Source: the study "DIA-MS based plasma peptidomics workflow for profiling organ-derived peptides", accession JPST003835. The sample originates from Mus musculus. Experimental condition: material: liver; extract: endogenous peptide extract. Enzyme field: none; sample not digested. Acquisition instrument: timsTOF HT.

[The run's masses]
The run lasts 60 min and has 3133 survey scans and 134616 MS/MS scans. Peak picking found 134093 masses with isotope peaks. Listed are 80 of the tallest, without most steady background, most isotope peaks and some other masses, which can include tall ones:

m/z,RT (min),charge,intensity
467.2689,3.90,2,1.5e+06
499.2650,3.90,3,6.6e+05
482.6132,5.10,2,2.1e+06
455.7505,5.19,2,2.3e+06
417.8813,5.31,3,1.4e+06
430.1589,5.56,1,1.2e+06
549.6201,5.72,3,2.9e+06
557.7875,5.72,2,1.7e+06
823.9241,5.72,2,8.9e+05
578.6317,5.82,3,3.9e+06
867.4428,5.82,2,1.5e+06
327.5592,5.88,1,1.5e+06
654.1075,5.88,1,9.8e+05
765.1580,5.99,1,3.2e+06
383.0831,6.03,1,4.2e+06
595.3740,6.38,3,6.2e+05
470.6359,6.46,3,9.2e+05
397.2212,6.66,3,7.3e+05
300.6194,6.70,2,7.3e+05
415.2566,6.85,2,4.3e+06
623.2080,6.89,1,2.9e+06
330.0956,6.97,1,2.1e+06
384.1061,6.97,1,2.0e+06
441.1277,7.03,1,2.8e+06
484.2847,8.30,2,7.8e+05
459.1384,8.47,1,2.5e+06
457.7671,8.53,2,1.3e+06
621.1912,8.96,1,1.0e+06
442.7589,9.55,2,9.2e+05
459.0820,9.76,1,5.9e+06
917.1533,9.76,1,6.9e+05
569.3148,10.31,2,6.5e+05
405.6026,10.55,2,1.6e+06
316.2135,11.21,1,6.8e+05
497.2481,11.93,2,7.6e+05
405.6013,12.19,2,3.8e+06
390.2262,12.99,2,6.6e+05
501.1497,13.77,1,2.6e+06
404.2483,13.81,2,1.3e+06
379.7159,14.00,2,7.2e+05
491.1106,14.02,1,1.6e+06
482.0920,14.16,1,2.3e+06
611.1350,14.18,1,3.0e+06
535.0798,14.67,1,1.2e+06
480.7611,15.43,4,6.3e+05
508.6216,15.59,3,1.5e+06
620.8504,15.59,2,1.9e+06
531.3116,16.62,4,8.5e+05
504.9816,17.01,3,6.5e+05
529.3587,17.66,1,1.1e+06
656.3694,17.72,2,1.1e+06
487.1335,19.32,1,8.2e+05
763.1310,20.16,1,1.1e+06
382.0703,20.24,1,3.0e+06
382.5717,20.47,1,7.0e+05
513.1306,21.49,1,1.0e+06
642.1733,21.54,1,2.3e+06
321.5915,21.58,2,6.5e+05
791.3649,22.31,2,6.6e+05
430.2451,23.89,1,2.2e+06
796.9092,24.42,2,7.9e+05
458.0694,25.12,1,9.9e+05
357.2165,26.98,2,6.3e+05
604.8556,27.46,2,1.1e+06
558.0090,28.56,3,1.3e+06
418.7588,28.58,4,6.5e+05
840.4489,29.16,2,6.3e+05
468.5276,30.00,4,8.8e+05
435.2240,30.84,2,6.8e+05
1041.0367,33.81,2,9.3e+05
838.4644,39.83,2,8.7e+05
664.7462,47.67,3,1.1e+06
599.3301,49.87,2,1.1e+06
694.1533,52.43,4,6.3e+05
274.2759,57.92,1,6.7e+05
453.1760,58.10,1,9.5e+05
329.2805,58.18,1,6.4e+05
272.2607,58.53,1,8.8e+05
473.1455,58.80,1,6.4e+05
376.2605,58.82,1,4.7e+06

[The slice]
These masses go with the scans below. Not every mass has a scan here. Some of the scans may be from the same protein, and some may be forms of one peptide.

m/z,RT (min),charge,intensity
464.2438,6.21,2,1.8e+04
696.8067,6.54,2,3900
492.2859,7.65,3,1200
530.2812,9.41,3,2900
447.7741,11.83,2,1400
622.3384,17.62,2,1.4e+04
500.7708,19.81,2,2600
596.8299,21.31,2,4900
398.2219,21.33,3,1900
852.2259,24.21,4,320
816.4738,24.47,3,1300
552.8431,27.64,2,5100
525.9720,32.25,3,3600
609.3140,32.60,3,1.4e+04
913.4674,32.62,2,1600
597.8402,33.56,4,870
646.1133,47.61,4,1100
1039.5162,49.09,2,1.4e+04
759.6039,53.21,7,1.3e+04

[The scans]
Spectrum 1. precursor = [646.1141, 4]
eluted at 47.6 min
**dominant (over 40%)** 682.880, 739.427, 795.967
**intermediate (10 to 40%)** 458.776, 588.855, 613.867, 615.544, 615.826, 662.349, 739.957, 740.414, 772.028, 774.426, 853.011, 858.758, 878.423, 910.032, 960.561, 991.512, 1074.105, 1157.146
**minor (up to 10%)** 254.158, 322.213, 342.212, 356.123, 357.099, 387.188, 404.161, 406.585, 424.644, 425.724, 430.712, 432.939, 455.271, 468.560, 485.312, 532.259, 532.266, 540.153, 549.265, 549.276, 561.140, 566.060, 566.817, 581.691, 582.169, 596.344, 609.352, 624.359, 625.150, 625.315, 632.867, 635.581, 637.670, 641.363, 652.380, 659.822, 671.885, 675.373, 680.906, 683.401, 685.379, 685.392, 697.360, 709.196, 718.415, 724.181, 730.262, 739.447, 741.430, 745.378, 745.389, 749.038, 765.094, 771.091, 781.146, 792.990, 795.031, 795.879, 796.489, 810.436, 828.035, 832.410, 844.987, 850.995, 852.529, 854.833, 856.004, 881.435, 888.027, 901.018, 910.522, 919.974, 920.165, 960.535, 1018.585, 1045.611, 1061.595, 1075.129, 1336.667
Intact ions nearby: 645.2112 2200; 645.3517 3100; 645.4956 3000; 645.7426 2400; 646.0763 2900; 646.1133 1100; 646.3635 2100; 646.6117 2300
Ranking:
1. LSAYGGITDIIIGMPHRGRLNLLT	probable
Source protein: 2-oxoadipate dehydrogenase complex component E1 (Dhtkd1, A2ATU0)
Annotated peaks: y10²⁺ 588.86, y12²⁺ 682.88, y13²⁺ 739.43, y14²⁺ 795.97, y16²⁺ 910.03, y17²⁺ 960.54, y19²⁺ 1045.61, y20²⁺ 1074.11, b6 549.27, b7 662.35, b9 878.42, b10 991.51, b20²⁺ 1061.60, y16-H2O²⁺ 901.02, b8-H2O 745.39, int(GITD) 387.19

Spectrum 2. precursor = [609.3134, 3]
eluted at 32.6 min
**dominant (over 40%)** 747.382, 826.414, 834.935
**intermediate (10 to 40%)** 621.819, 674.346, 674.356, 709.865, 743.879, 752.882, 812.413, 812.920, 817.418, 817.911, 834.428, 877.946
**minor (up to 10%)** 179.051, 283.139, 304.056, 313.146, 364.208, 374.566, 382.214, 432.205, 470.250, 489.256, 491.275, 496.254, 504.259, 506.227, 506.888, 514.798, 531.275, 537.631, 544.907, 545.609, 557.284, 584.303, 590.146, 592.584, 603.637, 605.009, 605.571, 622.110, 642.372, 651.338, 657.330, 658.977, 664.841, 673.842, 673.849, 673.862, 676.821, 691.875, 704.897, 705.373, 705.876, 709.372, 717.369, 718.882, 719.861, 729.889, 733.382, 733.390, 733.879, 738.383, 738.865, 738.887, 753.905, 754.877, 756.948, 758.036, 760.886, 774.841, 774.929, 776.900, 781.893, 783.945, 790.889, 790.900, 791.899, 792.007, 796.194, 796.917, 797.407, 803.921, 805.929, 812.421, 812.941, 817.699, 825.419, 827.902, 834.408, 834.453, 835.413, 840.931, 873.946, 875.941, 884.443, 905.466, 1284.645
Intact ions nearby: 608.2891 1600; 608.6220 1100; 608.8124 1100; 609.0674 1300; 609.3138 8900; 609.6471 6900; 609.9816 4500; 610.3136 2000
Ranking:
1. ASGPGGLHADLLRGDSFVG	confident
Source protein: Succinate-semialdehyde dehydrogenase, mitochondrial (Aldh5a1, Q8BWF0)
Annotated peaks: y16²⁺ 805.93, y17²⁺ 834.43, y18²⁺ 877.95, b4 313.15, b10²⁺ 432.21, b15²⁺ 709.37, b16²⁺ 752.88, b17²⁺ 826.41, b18²⁺ 875.94, y5-H2O 506.23, y10-NH3²⁺ 531.28, y16-H2O²⁺ 796.92, y16-NH3²⁺ 797.41, y17-H2O²⁺ 825.42, b16-H2O²⁺ 743.88, b17-H2O²⁺ 817.42, b17-NH3²⁺ 817.91, prec-NH3³⁺ 603.64

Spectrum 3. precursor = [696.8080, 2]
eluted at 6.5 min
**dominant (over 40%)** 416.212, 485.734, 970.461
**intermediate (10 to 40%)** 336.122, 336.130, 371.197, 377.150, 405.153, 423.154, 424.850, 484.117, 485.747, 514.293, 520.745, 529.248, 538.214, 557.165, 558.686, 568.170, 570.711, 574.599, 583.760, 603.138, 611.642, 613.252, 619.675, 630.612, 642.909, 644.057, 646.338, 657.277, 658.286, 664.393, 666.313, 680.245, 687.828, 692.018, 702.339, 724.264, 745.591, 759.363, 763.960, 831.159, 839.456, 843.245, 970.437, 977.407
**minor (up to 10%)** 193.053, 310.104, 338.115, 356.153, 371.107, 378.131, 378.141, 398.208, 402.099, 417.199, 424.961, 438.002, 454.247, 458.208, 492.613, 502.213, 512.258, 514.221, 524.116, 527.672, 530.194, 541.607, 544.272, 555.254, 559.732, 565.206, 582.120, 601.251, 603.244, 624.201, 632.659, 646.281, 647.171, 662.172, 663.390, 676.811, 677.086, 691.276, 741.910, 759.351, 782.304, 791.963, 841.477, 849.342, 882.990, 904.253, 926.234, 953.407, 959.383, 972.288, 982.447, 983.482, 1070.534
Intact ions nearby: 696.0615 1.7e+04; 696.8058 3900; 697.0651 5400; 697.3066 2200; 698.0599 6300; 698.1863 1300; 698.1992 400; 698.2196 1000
Ranking:
1. GDYSPNGSAQPGDK	probable
Source protein: 2-oxoadipate dehydrogenase complex component E1 (Dhtkd1, A2ATU0)
Annotated peaks: y4 416.21, y5 544.27, y7 702.34, y8 759.36, y10 970.46, y10²⁺ 485.73, y11²⁺ 529.25, b3 336.12, b4 423.15, b7 691.28, b9 849.34, b10 977.41, y4-H2O 398.21, y11-NH3²⁺ 520.75, b10-H2O 959.38, int(PNGSAQ) 555.25

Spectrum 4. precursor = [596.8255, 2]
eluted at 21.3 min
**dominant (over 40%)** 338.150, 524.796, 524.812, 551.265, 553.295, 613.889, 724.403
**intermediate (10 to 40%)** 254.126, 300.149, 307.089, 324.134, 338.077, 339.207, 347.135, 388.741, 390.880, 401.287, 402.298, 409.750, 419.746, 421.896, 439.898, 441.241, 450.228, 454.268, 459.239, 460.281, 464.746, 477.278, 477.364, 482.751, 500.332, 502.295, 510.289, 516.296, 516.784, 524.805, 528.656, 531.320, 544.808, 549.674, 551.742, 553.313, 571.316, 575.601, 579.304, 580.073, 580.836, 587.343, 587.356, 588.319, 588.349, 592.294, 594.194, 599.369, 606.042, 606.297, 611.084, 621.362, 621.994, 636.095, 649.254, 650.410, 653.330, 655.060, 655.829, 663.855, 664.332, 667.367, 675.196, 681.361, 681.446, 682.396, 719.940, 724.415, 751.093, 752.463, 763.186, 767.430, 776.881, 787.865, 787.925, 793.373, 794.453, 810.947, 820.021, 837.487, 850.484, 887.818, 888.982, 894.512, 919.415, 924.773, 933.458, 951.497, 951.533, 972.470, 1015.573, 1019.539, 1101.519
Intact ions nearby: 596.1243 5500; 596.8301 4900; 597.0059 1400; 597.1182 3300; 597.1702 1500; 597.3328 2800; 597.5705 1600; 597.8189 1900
Ranking:
1. SGPGGLHADLLR	confident
Source protein: Succinate-semialdehyde dehydrogenase, mitochondrial (Aldh5a1, Q8BWF0)
Annotated peaks: y3 401.29, y5 587.36, y6 724.42, y7 837.49, y8 894.51, y9 951.53, y10²⁺ 524.80, y11²⁺ 553.31, b7 606.30, b5-H2O 338.15, prec-NH3²⁺ 588.32

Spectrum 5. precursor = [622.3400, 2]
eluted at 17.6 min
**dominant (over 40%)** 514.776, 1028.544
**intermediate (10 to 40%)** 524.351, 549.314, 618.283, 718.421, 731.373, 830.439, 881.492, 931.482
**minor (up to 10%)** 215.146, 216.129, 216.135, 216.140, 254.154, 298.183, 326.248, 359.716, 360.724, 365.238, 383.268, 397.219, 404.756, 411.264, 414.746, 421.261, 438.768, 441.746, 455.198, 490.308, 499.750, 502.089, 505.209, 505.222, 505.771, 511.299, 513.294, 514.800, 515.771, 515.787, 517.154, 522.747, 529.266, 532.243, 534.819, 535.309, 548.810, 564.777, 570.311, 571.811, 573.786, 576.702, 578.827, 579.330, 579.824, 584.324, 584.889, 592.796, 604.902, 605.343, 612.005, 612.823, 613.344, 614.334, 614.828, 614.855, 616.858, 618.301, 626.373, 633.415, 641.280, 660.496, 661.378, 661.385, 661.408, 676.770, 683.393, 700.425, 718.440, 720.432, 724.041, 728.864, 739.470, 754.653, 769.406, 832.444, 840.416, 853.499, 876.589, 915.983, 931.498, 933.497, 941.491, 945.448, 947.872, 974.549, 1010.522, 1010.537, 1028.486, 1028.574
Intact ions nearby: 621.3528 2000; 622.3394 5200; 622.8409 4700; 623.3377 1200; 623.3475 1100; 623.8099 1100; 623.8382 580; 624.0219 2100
Ranking:
1. SKPTVILHGYE	confident
Source protein: Cytochrome P450 2C29 (Cyp2c29, Q64458)
Annotated peaks: y4 505.21, y5 618.28, y6 731.37, y7 830.44, y8 931.48, y9 1028.54, y9²⁺ 514.78, y10²⁺ 578.83, b2 216.14, b5 513.29, b7 739.47, b8²⁺ 438.77, b10²⁺ 548.81, y9-H2O 1010.54, y9-H2O²⁺ 505.77, y10-NH3²⁺ 570.31, prec-H2O²⁺ 613.34, y10²⁺+i 579.33

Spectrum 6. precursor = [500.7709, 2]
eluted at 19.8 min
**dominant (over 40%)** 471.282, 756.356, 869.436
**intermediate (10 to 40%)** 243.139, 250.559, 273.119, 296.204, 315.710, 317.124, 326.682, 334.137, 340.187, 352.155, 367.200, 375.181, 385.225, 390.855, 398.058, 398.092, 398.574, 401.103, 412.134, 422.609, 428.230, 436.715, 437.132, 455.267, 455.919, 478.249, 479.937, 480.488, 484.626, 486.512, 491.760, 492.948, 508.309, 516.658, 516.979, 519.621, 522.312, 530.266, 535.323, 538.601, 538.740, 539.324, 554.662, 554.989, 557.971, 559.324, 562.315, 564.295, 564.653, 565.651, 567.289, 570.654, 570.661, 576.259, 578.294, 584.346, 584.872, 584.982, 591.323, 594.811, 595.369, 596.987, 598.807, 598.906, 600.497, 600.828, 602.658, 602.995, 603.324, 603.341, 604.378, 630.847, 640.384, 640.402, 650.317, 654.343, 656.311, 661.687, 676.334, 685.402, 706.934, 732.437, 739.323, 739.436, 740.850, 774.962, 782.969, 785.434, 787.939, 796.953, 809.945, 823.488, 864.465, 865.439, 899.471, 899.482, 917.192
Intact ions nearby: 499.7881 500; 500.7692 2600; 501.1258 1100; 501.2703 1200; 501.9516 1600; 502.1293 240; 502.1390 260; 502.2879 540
Ranking:
1. TNGKEPELL	confident
Source protein: Large ribosomal subunit protein eL21 (Rpl21, O09167)
Annotated peaks: y4 471.28, y7 785.43, y8 899.48, b3 273.12, b7 756.36, b8 869.44, b7-NH3 739.32, prec-H2O²⁺ 491.76

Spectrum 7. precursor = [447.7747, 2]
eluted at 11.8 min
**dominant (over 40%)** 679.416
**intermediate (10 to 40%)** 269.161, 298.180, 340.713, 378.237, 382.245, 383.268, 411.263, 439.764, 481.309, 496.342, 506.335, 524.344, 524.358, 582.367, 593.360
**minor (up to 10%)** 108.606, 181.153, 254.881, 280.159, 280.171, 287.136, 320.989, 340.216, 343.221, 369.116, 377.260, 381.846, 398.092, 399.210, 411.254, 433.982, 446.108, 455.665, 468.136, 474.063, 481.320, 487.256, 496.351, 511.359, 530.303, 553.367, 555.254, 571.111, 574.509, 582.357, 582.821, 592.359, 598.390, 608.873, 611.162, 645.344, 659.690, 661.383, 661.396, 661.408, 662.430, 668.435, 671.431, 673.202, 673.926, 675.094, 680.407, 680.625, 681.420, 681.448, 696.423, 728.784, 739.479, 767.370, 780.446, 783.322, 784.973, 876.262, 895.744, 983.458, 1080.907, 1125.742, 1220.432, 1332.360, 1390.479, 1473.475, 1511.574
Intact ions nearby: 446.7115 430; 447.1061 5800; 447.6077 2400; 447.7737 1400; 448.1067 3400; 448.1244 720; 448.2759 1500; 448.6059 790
Relative to scan 5, the neutral mass is about 349.13 Da lighter. Shared peaks include scan 5's b7. Moved by the same mass: that scan's y5 to 269.16 (y2 here), y6 to 382.25 (y3 here), y7 to 481.31 (y4 here), y8 to 582.36 (y5 here), y9 to 679.42 (y6 here).
Ranking:
1. SKPTVILH	confident
Source protein: Cytochrome P450 2C29 (Cyp2c29, Q64458)
Annotated peaks: y2 269.16, y3 382.25, y4 481.31, y5 582.36, y6 679.42, y6²⁺ 340.22, b7 739.48, y6-H2O 661.41, int(PTVI) 411.26, int(PTVIL) 524.34

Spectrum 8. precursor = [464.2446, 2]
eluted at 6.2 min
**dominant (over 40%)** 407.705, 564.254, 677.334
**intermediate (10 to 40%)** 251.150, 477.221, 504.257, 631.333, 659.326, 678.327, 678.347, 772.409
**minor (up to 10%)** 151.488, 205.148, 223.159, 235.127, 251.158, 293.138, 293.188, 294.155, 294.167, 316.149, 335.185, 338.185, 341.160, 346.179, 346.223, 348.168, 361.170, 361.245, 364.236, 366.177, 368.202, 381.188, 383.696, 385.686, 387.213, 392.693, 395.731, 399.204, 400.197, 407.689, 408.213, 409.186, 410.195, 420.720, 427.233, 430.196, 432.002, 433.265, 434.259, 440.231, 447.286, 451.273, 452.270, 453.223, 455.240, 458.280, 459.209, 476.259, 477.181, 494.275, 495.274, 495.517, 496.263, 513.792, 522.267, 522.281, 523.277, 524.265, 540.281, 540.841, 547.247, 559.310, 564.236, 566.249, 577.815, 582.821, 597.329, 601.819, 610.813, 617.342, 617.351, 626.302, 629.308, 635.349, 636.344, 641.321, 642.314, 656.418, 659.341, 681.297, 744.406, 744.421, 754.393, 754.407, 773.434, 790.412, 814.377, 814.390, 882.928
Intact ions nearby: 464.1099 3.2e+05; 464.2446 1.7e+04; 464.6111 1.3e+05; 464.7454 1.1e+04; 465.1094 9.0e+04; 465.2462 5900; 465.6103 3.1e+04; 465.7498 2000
Ranking:
1. IHLSPSHH	confident
Source protein: Succinate dehydrogenase [ubiquinone] cytochrome b small subunit, mitochondrial (Sdhd, Q9CXV1)
Annotated peaks: y2 293.14, y4 477.22, y5 564.25, y6 677.33, y7 814.39, y7²⁺ 407.71, b2 251.15, b3 364.24, b4 451.27, b6 635.35, b7 772.41, y4-H2O 459.21, y6-H2O 659.33, b3-H2O 346.22, b6-H2O 617.34, b7-H2O 754.39, a2 223.16, a7 744.42, prec-H2O²⁺ 455.24, int(HLS) 338.19, int(SPSH) 409.19

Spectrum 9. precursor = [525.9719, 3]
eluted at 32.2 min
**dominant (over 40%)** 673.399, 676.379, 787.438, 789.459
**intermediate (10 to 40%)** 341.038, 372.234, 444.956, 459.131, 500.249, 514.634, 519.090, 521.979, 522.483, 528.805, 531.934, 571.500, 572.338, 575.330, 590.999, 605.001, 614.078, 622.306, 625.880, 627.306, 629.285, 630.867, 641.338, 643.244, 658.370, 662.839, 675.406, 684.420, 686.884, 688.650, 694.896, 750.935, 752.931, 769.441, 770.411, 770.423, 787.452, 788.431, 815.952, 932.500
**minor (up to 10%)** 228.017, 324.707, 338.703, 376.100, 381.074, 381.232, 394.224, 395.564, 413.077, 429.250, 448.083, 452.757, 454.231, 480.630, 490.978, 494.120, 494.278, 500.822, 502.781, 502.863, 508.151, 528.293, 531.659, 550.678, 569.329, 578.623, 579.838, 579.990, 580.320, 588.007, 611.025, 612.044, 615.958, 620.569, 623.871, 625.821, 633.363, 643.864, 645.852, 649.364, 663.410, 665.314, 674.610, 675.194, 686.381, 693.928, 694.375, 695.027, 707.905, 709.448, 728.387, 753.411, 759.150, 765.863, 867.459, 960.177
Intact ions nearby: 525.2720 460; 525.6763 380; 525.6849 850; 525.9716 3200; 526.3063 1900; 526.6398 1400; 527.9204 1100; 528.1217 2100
Ranking:
1. ATRVFTINTLRNLG	confident
Source protein: a variant or close relative of Cytochrome P450 2C29 (Cyp2c29, Q64458)
Annotated peaks: y6 673.40, y7 787.44, y7²⁺ 394.22, y13²⁺ 752.93, b5 575.33, b6 676.38, b7 789.46, b9²⁺ 502.78, b13²⁺ 750.94, y7-NH3 770.41, b6-H2O 658.37

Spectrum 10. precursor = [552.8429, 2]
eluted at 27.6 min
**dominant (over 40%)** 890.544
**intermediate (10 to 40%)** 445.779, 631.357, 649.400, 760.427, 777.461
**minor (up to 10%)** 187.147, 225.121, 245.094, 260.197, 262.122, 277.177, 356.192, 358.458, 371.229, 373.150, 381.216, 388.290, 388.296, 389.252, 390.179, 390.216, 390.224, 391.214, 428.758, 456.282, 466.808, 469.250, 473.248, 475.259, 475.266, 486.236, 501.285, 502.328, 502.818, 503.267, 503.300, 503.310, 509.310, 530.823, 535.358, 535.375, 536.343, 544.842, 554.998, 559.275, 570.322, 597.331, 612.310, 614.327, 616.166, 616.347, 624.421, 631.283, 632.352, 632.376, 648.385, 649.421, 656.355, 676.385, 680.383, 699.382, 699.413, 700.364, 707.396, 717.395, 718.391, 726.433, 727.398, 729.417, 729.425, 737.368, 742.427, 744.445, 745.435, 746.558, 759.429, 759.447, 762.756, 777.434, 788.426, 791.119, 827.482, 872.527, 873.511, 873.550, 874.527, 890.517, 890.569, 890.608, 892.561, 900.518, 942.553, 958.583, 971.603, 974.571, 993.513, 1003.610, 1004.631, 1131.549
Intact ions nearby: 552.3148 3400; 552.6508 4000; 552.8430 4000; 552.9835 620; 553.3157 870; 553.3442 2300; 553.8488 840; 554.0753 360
Ranking:
1. TILQNFKLK	confident
Source protein: Cytochrome P450 2C29 (Cyp2c29, Q64458) (or a close relative)
Annotated peaks: y2 260.20, y3 388.29, y4 535.36, y5 649.40, y6 777.46, y7 890.54, y7²⁺ 445.78, y8²⁺ 502.33, b4 456.28, b5 570.32, b6 717.40, b8 958.58, y5-NH3 632.38, y6-NH3 760.43, y7-NH3 873.51, b6-H2O 699.38, b6-NH3 700.36, b7-H2O 827.48, a2 187.15, int(LQN) 356.19, int(FKL) 389.25, int(QNF) 390.18, int(NFK) 390.22, int(NFKL) 503.30

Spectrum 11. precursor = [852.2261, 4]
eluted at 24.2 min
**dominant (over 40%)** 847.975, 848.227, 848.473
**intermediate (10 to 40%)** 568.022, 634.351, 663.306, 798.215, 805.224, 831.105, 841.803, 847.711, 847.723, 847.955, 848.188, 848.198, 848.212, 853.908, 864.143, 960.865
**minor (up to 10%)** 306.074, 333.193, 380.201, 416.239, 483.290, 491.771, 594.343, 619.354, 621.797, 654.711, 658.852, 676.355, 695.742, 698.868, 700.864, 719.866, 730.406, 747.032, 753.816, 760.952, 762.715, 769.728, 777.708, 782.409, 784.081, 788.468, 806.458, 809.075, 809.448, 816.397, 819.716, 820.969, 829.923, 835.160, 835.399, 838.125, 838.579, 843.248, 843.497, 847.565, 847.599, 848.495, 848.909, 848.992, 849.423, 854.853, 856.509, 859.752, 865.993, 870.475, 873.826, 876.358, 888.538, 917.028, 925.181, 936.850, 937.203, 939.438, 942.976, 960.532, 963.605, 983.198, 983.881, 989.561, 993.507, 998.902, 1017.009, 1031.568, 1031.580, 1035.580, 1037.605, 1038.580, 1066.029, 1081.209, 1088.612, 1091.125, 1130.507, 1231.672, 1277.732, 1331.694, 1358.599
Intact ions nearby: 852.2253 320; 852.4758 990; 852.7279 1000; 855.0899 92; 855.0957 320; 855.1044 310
Ranking: none found

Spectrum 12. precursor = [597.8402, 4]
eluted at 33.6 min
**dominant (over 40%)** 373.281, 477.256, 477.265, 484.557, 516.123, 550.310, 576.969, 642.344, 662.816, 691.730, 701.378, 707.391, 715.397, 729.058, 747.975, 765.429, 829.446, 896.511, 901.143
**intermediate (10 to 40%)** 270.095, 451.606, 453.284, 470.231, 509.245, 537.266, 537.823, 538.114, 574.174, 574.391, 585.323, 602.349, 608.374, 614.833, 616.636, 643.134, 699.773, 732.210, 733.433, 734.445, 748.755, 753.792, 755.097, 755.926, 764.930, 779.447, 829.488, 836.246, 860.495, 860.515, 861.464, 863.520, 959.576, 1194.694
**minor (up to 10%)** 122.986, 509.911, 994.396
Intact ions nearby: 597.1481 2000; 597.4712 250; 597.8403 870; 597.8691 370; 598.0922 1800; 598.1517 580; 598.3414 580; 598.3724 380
Ranking:
1. FIGVKSVEVPEELQVHSHLLK	probable
Source protein: 2-oxoadipate dehydrogenase complex component E1 (Dhtkd1, A2ATU0)
Annotated peaks: y3 373.28, y6 734.45, y9²⁺ 537.82, y10²⁺ 602.35, y12²⁺ 715.40, y12³⁺ 477.27, y13²⁺ 764.93, y14²⁺ 829.45, b8 860.50, y13-H2O²⁺ 755.93

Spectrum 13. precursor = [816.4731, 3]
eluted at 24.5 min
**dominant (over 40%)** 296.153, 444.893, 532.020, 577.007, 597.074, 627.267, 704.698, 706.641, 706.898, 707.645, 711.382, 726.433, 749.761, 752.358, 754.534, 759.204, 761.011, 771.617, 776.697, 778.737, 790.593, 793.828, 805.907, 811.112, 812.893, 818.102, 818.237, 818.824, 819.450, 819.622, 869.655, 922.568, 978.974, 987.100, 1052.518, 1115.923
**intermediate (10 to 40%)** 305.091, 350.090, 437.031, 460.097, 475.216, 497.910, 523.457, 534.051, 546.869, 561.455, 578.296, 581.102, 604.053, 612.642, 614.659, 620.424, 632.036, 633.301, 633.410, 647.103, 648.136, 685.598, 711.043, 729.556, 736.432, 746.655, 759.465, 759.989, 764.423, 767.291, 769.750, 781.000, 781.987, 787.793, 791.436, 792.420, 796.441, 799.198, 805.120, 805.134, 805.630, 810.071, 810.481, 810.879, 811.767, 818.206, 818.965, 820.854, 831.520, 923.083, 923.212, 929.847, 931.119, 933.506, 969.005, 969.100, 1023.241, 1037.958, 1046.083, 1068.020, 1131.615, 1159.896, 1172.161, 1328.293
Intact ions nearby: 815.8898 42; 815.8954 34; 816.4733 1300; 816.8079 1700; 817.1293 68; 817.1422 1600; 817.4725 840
Ranking:
1. SSVSNEALVPKQDLPQIKRPLK	possible
Source protein: Required for meiotic nuclear division protein 1 homolog (Rmnd1, Q8CI78), if the peptide is right
Annotated peaks: y6 754.53, y9²⁺ 546.87, y16²⁺ 922.57, y17²⁺ 987.10, b5 475.22, b19²⁺ 1046.08, y21-NH3²⁺ 1172.16, prec-H2O³⁺ 810.48

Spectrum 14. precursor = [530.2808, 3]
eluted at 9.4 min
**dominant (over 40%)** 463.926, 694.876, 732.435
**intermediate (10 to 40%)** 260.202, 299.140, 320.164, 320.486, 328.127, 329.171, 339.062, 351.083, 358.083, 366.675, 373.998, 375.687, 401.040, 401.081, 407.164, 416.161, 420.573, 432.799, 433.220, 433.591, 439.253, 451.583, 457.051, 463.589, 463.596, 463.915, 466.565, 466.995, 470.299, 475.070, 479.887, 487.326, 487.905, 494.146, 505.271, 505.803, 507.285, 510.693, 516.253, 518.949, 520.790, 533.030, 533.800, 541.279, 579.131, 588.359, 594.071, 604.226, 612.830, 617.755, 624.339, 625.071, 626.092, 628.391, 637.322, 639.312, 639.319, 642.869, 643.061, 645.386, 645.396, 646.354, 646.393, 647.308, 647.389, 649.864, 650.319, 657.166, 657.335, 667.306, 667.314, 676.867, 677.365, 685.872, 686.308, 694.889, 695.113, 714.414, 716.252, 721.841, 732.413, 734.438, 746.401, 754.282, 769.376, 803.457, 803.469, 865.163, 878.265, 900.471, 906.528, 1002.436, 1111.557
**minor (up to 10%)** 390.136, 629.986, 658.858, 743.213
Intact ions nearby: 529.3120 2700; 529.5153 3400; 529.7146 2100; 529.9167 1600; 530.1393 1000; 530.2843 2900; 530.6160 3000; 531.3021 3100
Ranking:
1. EAPGRSSTASGTQVLK	probable
Source protein: Integrin alpha-5 (Itga5, P11688)
Annotated peaks: y2 260.20, y4 487.33, y6 645.40, y7 732.44, y8 803.46, y13²⁺ 646.35, y14²⁺ 694.88, y14³⁺ 463.59, y4-NH3 470.30, y7-H2O 714.41, y14-H2O²⁺ 685.87, b7-H2O 667.31

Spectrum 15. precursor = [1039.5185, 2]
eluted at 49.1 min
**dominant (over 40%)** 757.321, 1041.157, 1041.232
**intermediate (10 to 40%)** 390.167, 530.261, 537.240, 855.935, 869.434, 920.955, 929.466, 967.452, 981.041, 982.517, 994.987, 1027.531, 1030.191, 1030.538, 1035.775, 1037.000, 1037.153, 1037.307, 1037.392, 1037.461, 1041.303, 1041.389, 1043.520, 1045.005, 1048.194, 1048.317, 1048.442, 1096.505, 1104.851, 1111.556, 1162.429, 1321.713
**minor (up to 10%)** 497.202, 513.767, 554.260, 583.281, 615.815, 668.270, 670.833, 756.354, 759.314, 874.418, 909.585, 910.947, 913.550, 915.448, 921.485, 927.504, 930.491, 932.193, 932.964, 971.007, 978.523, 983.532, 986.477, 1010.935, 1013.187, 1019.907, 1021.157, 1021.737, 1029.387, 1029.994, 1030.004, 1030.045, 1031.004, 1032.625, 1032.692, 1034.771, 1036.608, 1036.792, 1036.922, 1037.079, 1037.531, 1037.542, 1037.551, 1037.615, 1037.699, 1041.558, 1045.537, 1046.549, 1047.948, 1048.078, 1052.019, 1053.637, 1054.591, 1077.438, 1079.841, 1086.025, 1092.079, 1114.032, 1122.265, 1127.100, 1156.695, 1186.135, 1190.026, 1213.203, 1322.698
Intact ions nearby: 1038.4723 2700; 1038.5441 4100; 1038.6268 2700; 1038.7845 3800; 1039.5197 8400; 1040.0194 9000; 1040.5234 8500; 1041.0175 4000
Ranking:
1. TNGKEPELLEPIPYEFMA	confident
Source protein: Large ribosomal subunit protein eL21 (Rpl21, O09167)
Annotated peaks: y4 497.20, y6 757.32, y8 967.45, y9 1096.51, b5 530.26, b7 756.35, b8 869.43, b9 982.52, b10 1111.56, b12 1321.71, b15²⁺ 855.94, b16²⁺ 929.47, b17²⁺ 994.99, b16-NH3²⁺ 920.96, b17-NH3²⁺ 986.48, prec-NH3²⁺ 1031.00, int(PYE) 390.17, int(PYEFM) 668.27

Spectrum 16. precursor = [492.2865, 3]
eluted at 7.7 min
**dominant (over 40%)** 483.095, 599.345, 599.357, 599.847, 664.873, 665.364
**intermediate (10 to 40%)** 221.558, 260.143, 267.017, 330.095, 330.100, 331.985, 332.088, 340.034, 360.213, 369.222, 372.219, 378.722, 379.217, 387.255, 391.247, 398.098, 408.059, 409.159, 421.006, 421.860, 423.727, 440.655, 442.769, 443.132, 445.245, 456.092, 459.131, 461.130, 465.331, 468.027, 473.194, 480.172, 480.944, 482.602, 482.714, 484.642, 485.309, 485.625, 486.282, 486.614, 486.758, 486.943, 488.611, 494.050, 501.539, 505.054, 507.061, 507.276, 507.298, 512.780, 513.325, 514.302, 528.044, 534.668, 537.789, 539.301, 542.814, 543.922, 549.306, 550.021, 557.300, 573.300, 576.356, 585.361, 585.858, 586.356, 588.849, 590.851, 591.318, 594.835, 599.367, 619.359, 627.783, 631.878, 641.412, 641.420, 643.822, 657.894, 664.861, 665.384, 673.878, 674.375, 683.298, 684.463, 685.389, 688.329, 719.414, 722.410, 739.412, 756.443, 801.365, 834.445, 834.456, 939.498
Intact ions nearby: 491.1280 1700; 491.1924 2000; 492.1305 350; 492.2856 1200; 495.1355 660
Ranking:
1. SGRLVKDKEALMK	confident
Source protein: Myb-binding protein 1A (Mybbp1a, Q7TPV4)
Annotated peaks: y3 391.25, y5 591.32, y6 719.41, y6²⁺ 360.21, y7 834.45, b5 513.33, b6 641.41, b7 756.44, b7²⁺ 378.72, b8²⁺ 442.77, b9²⁺ 507.30, b10²⁺ 542.81, b11²⁺ 599.36, b12²⁺ 664.87, y2-H2O 260.14, y4-NH3 445.25, y5-H2O 573.30, b7-NH3 739.41, b11-NH3²⁺ 590.85, prec-H2O³⁺ 486.28, prec-NH3³⁺ 486.61

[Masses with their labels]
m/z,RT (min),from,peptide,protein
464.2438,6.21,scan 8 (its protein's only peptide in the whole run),IHLSPSHH,Sdhd (rests on one peptide)
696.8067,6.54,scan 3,GDYSPNGSAQPGDK,Dhtkd1
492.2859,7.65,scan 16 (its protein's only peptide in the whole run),SGRLVKDKEALMK,Mybbp1a (rests on one peptide)
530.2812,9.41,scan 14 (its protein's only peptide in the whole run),EAPGRSSTASGTQVLK,Itga5 (rests on one peptide)
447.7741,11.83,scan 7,SKPTVILH,Cyp2c29
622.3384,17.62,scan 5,SKPTVILHGYE,Cyp2c29
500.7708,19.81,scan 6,TNGKEPELL,Rpl21
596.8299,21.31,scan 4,SGPGGLHADLLR,Aldh5a1
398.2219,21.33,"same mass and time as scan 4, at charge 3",SGPGGLHADLLR,Aldh5a1
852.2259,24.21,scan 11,unknown,-
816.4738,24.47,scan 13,SSVSNEALVPKQDLPQIKRPLK (uncertain),"Rmnd1, if the peptide is right"
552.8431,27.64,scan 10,TILQNFKLK,Cyp2c29 (or a close relative)
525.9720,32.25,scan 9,ATRVFTINTLRNLG,a variant or close relative of Cyp2c29
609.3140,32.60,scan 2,ASGPGGLHADLLRGDSFVG,Aldh5a1
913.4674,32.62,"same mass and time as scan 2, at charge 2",ASGPGGLHADLLRGDSFVG,Aldh5a1
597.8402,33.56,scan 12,FIGVKSVEVPEELQVHSHLLK,Dhtkd1
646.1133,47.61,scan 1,LSAYGGITDIIIGMPHRGRLNLLT,Dhtkd1
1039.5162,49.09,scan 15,TNGKEPELLEPIPYEFMA,Rpl21
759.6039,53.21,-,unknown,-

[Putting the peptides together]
- Scans 1, 3 and 12: 3 peptides of 2-oxoadipate dehydrogenase complex component E1 (Dhtkd1, A2ATU0). These scans cover residues 209-232, 312-325 and 534-554 of its 921 residues.
- Scans 2 and 4: 2 peptides of Succinate-semialdehyde dehydrogenase, mitochondrial (Aldh5a1, Q8BWF0). These scans cover residues 36-54 of its 523 residues.
- Scans 5, 7, 9 and 10: 4 peptides of Cytochrome P450 2C29 (Cyp2c29, Q64458) or of its close relatives.
- Scans 6 and 15: 2 peptides of Large ribosomal subunit protein eL21 (Rpl21, O09167). These scans cover residues 143-160 of its 160 residues.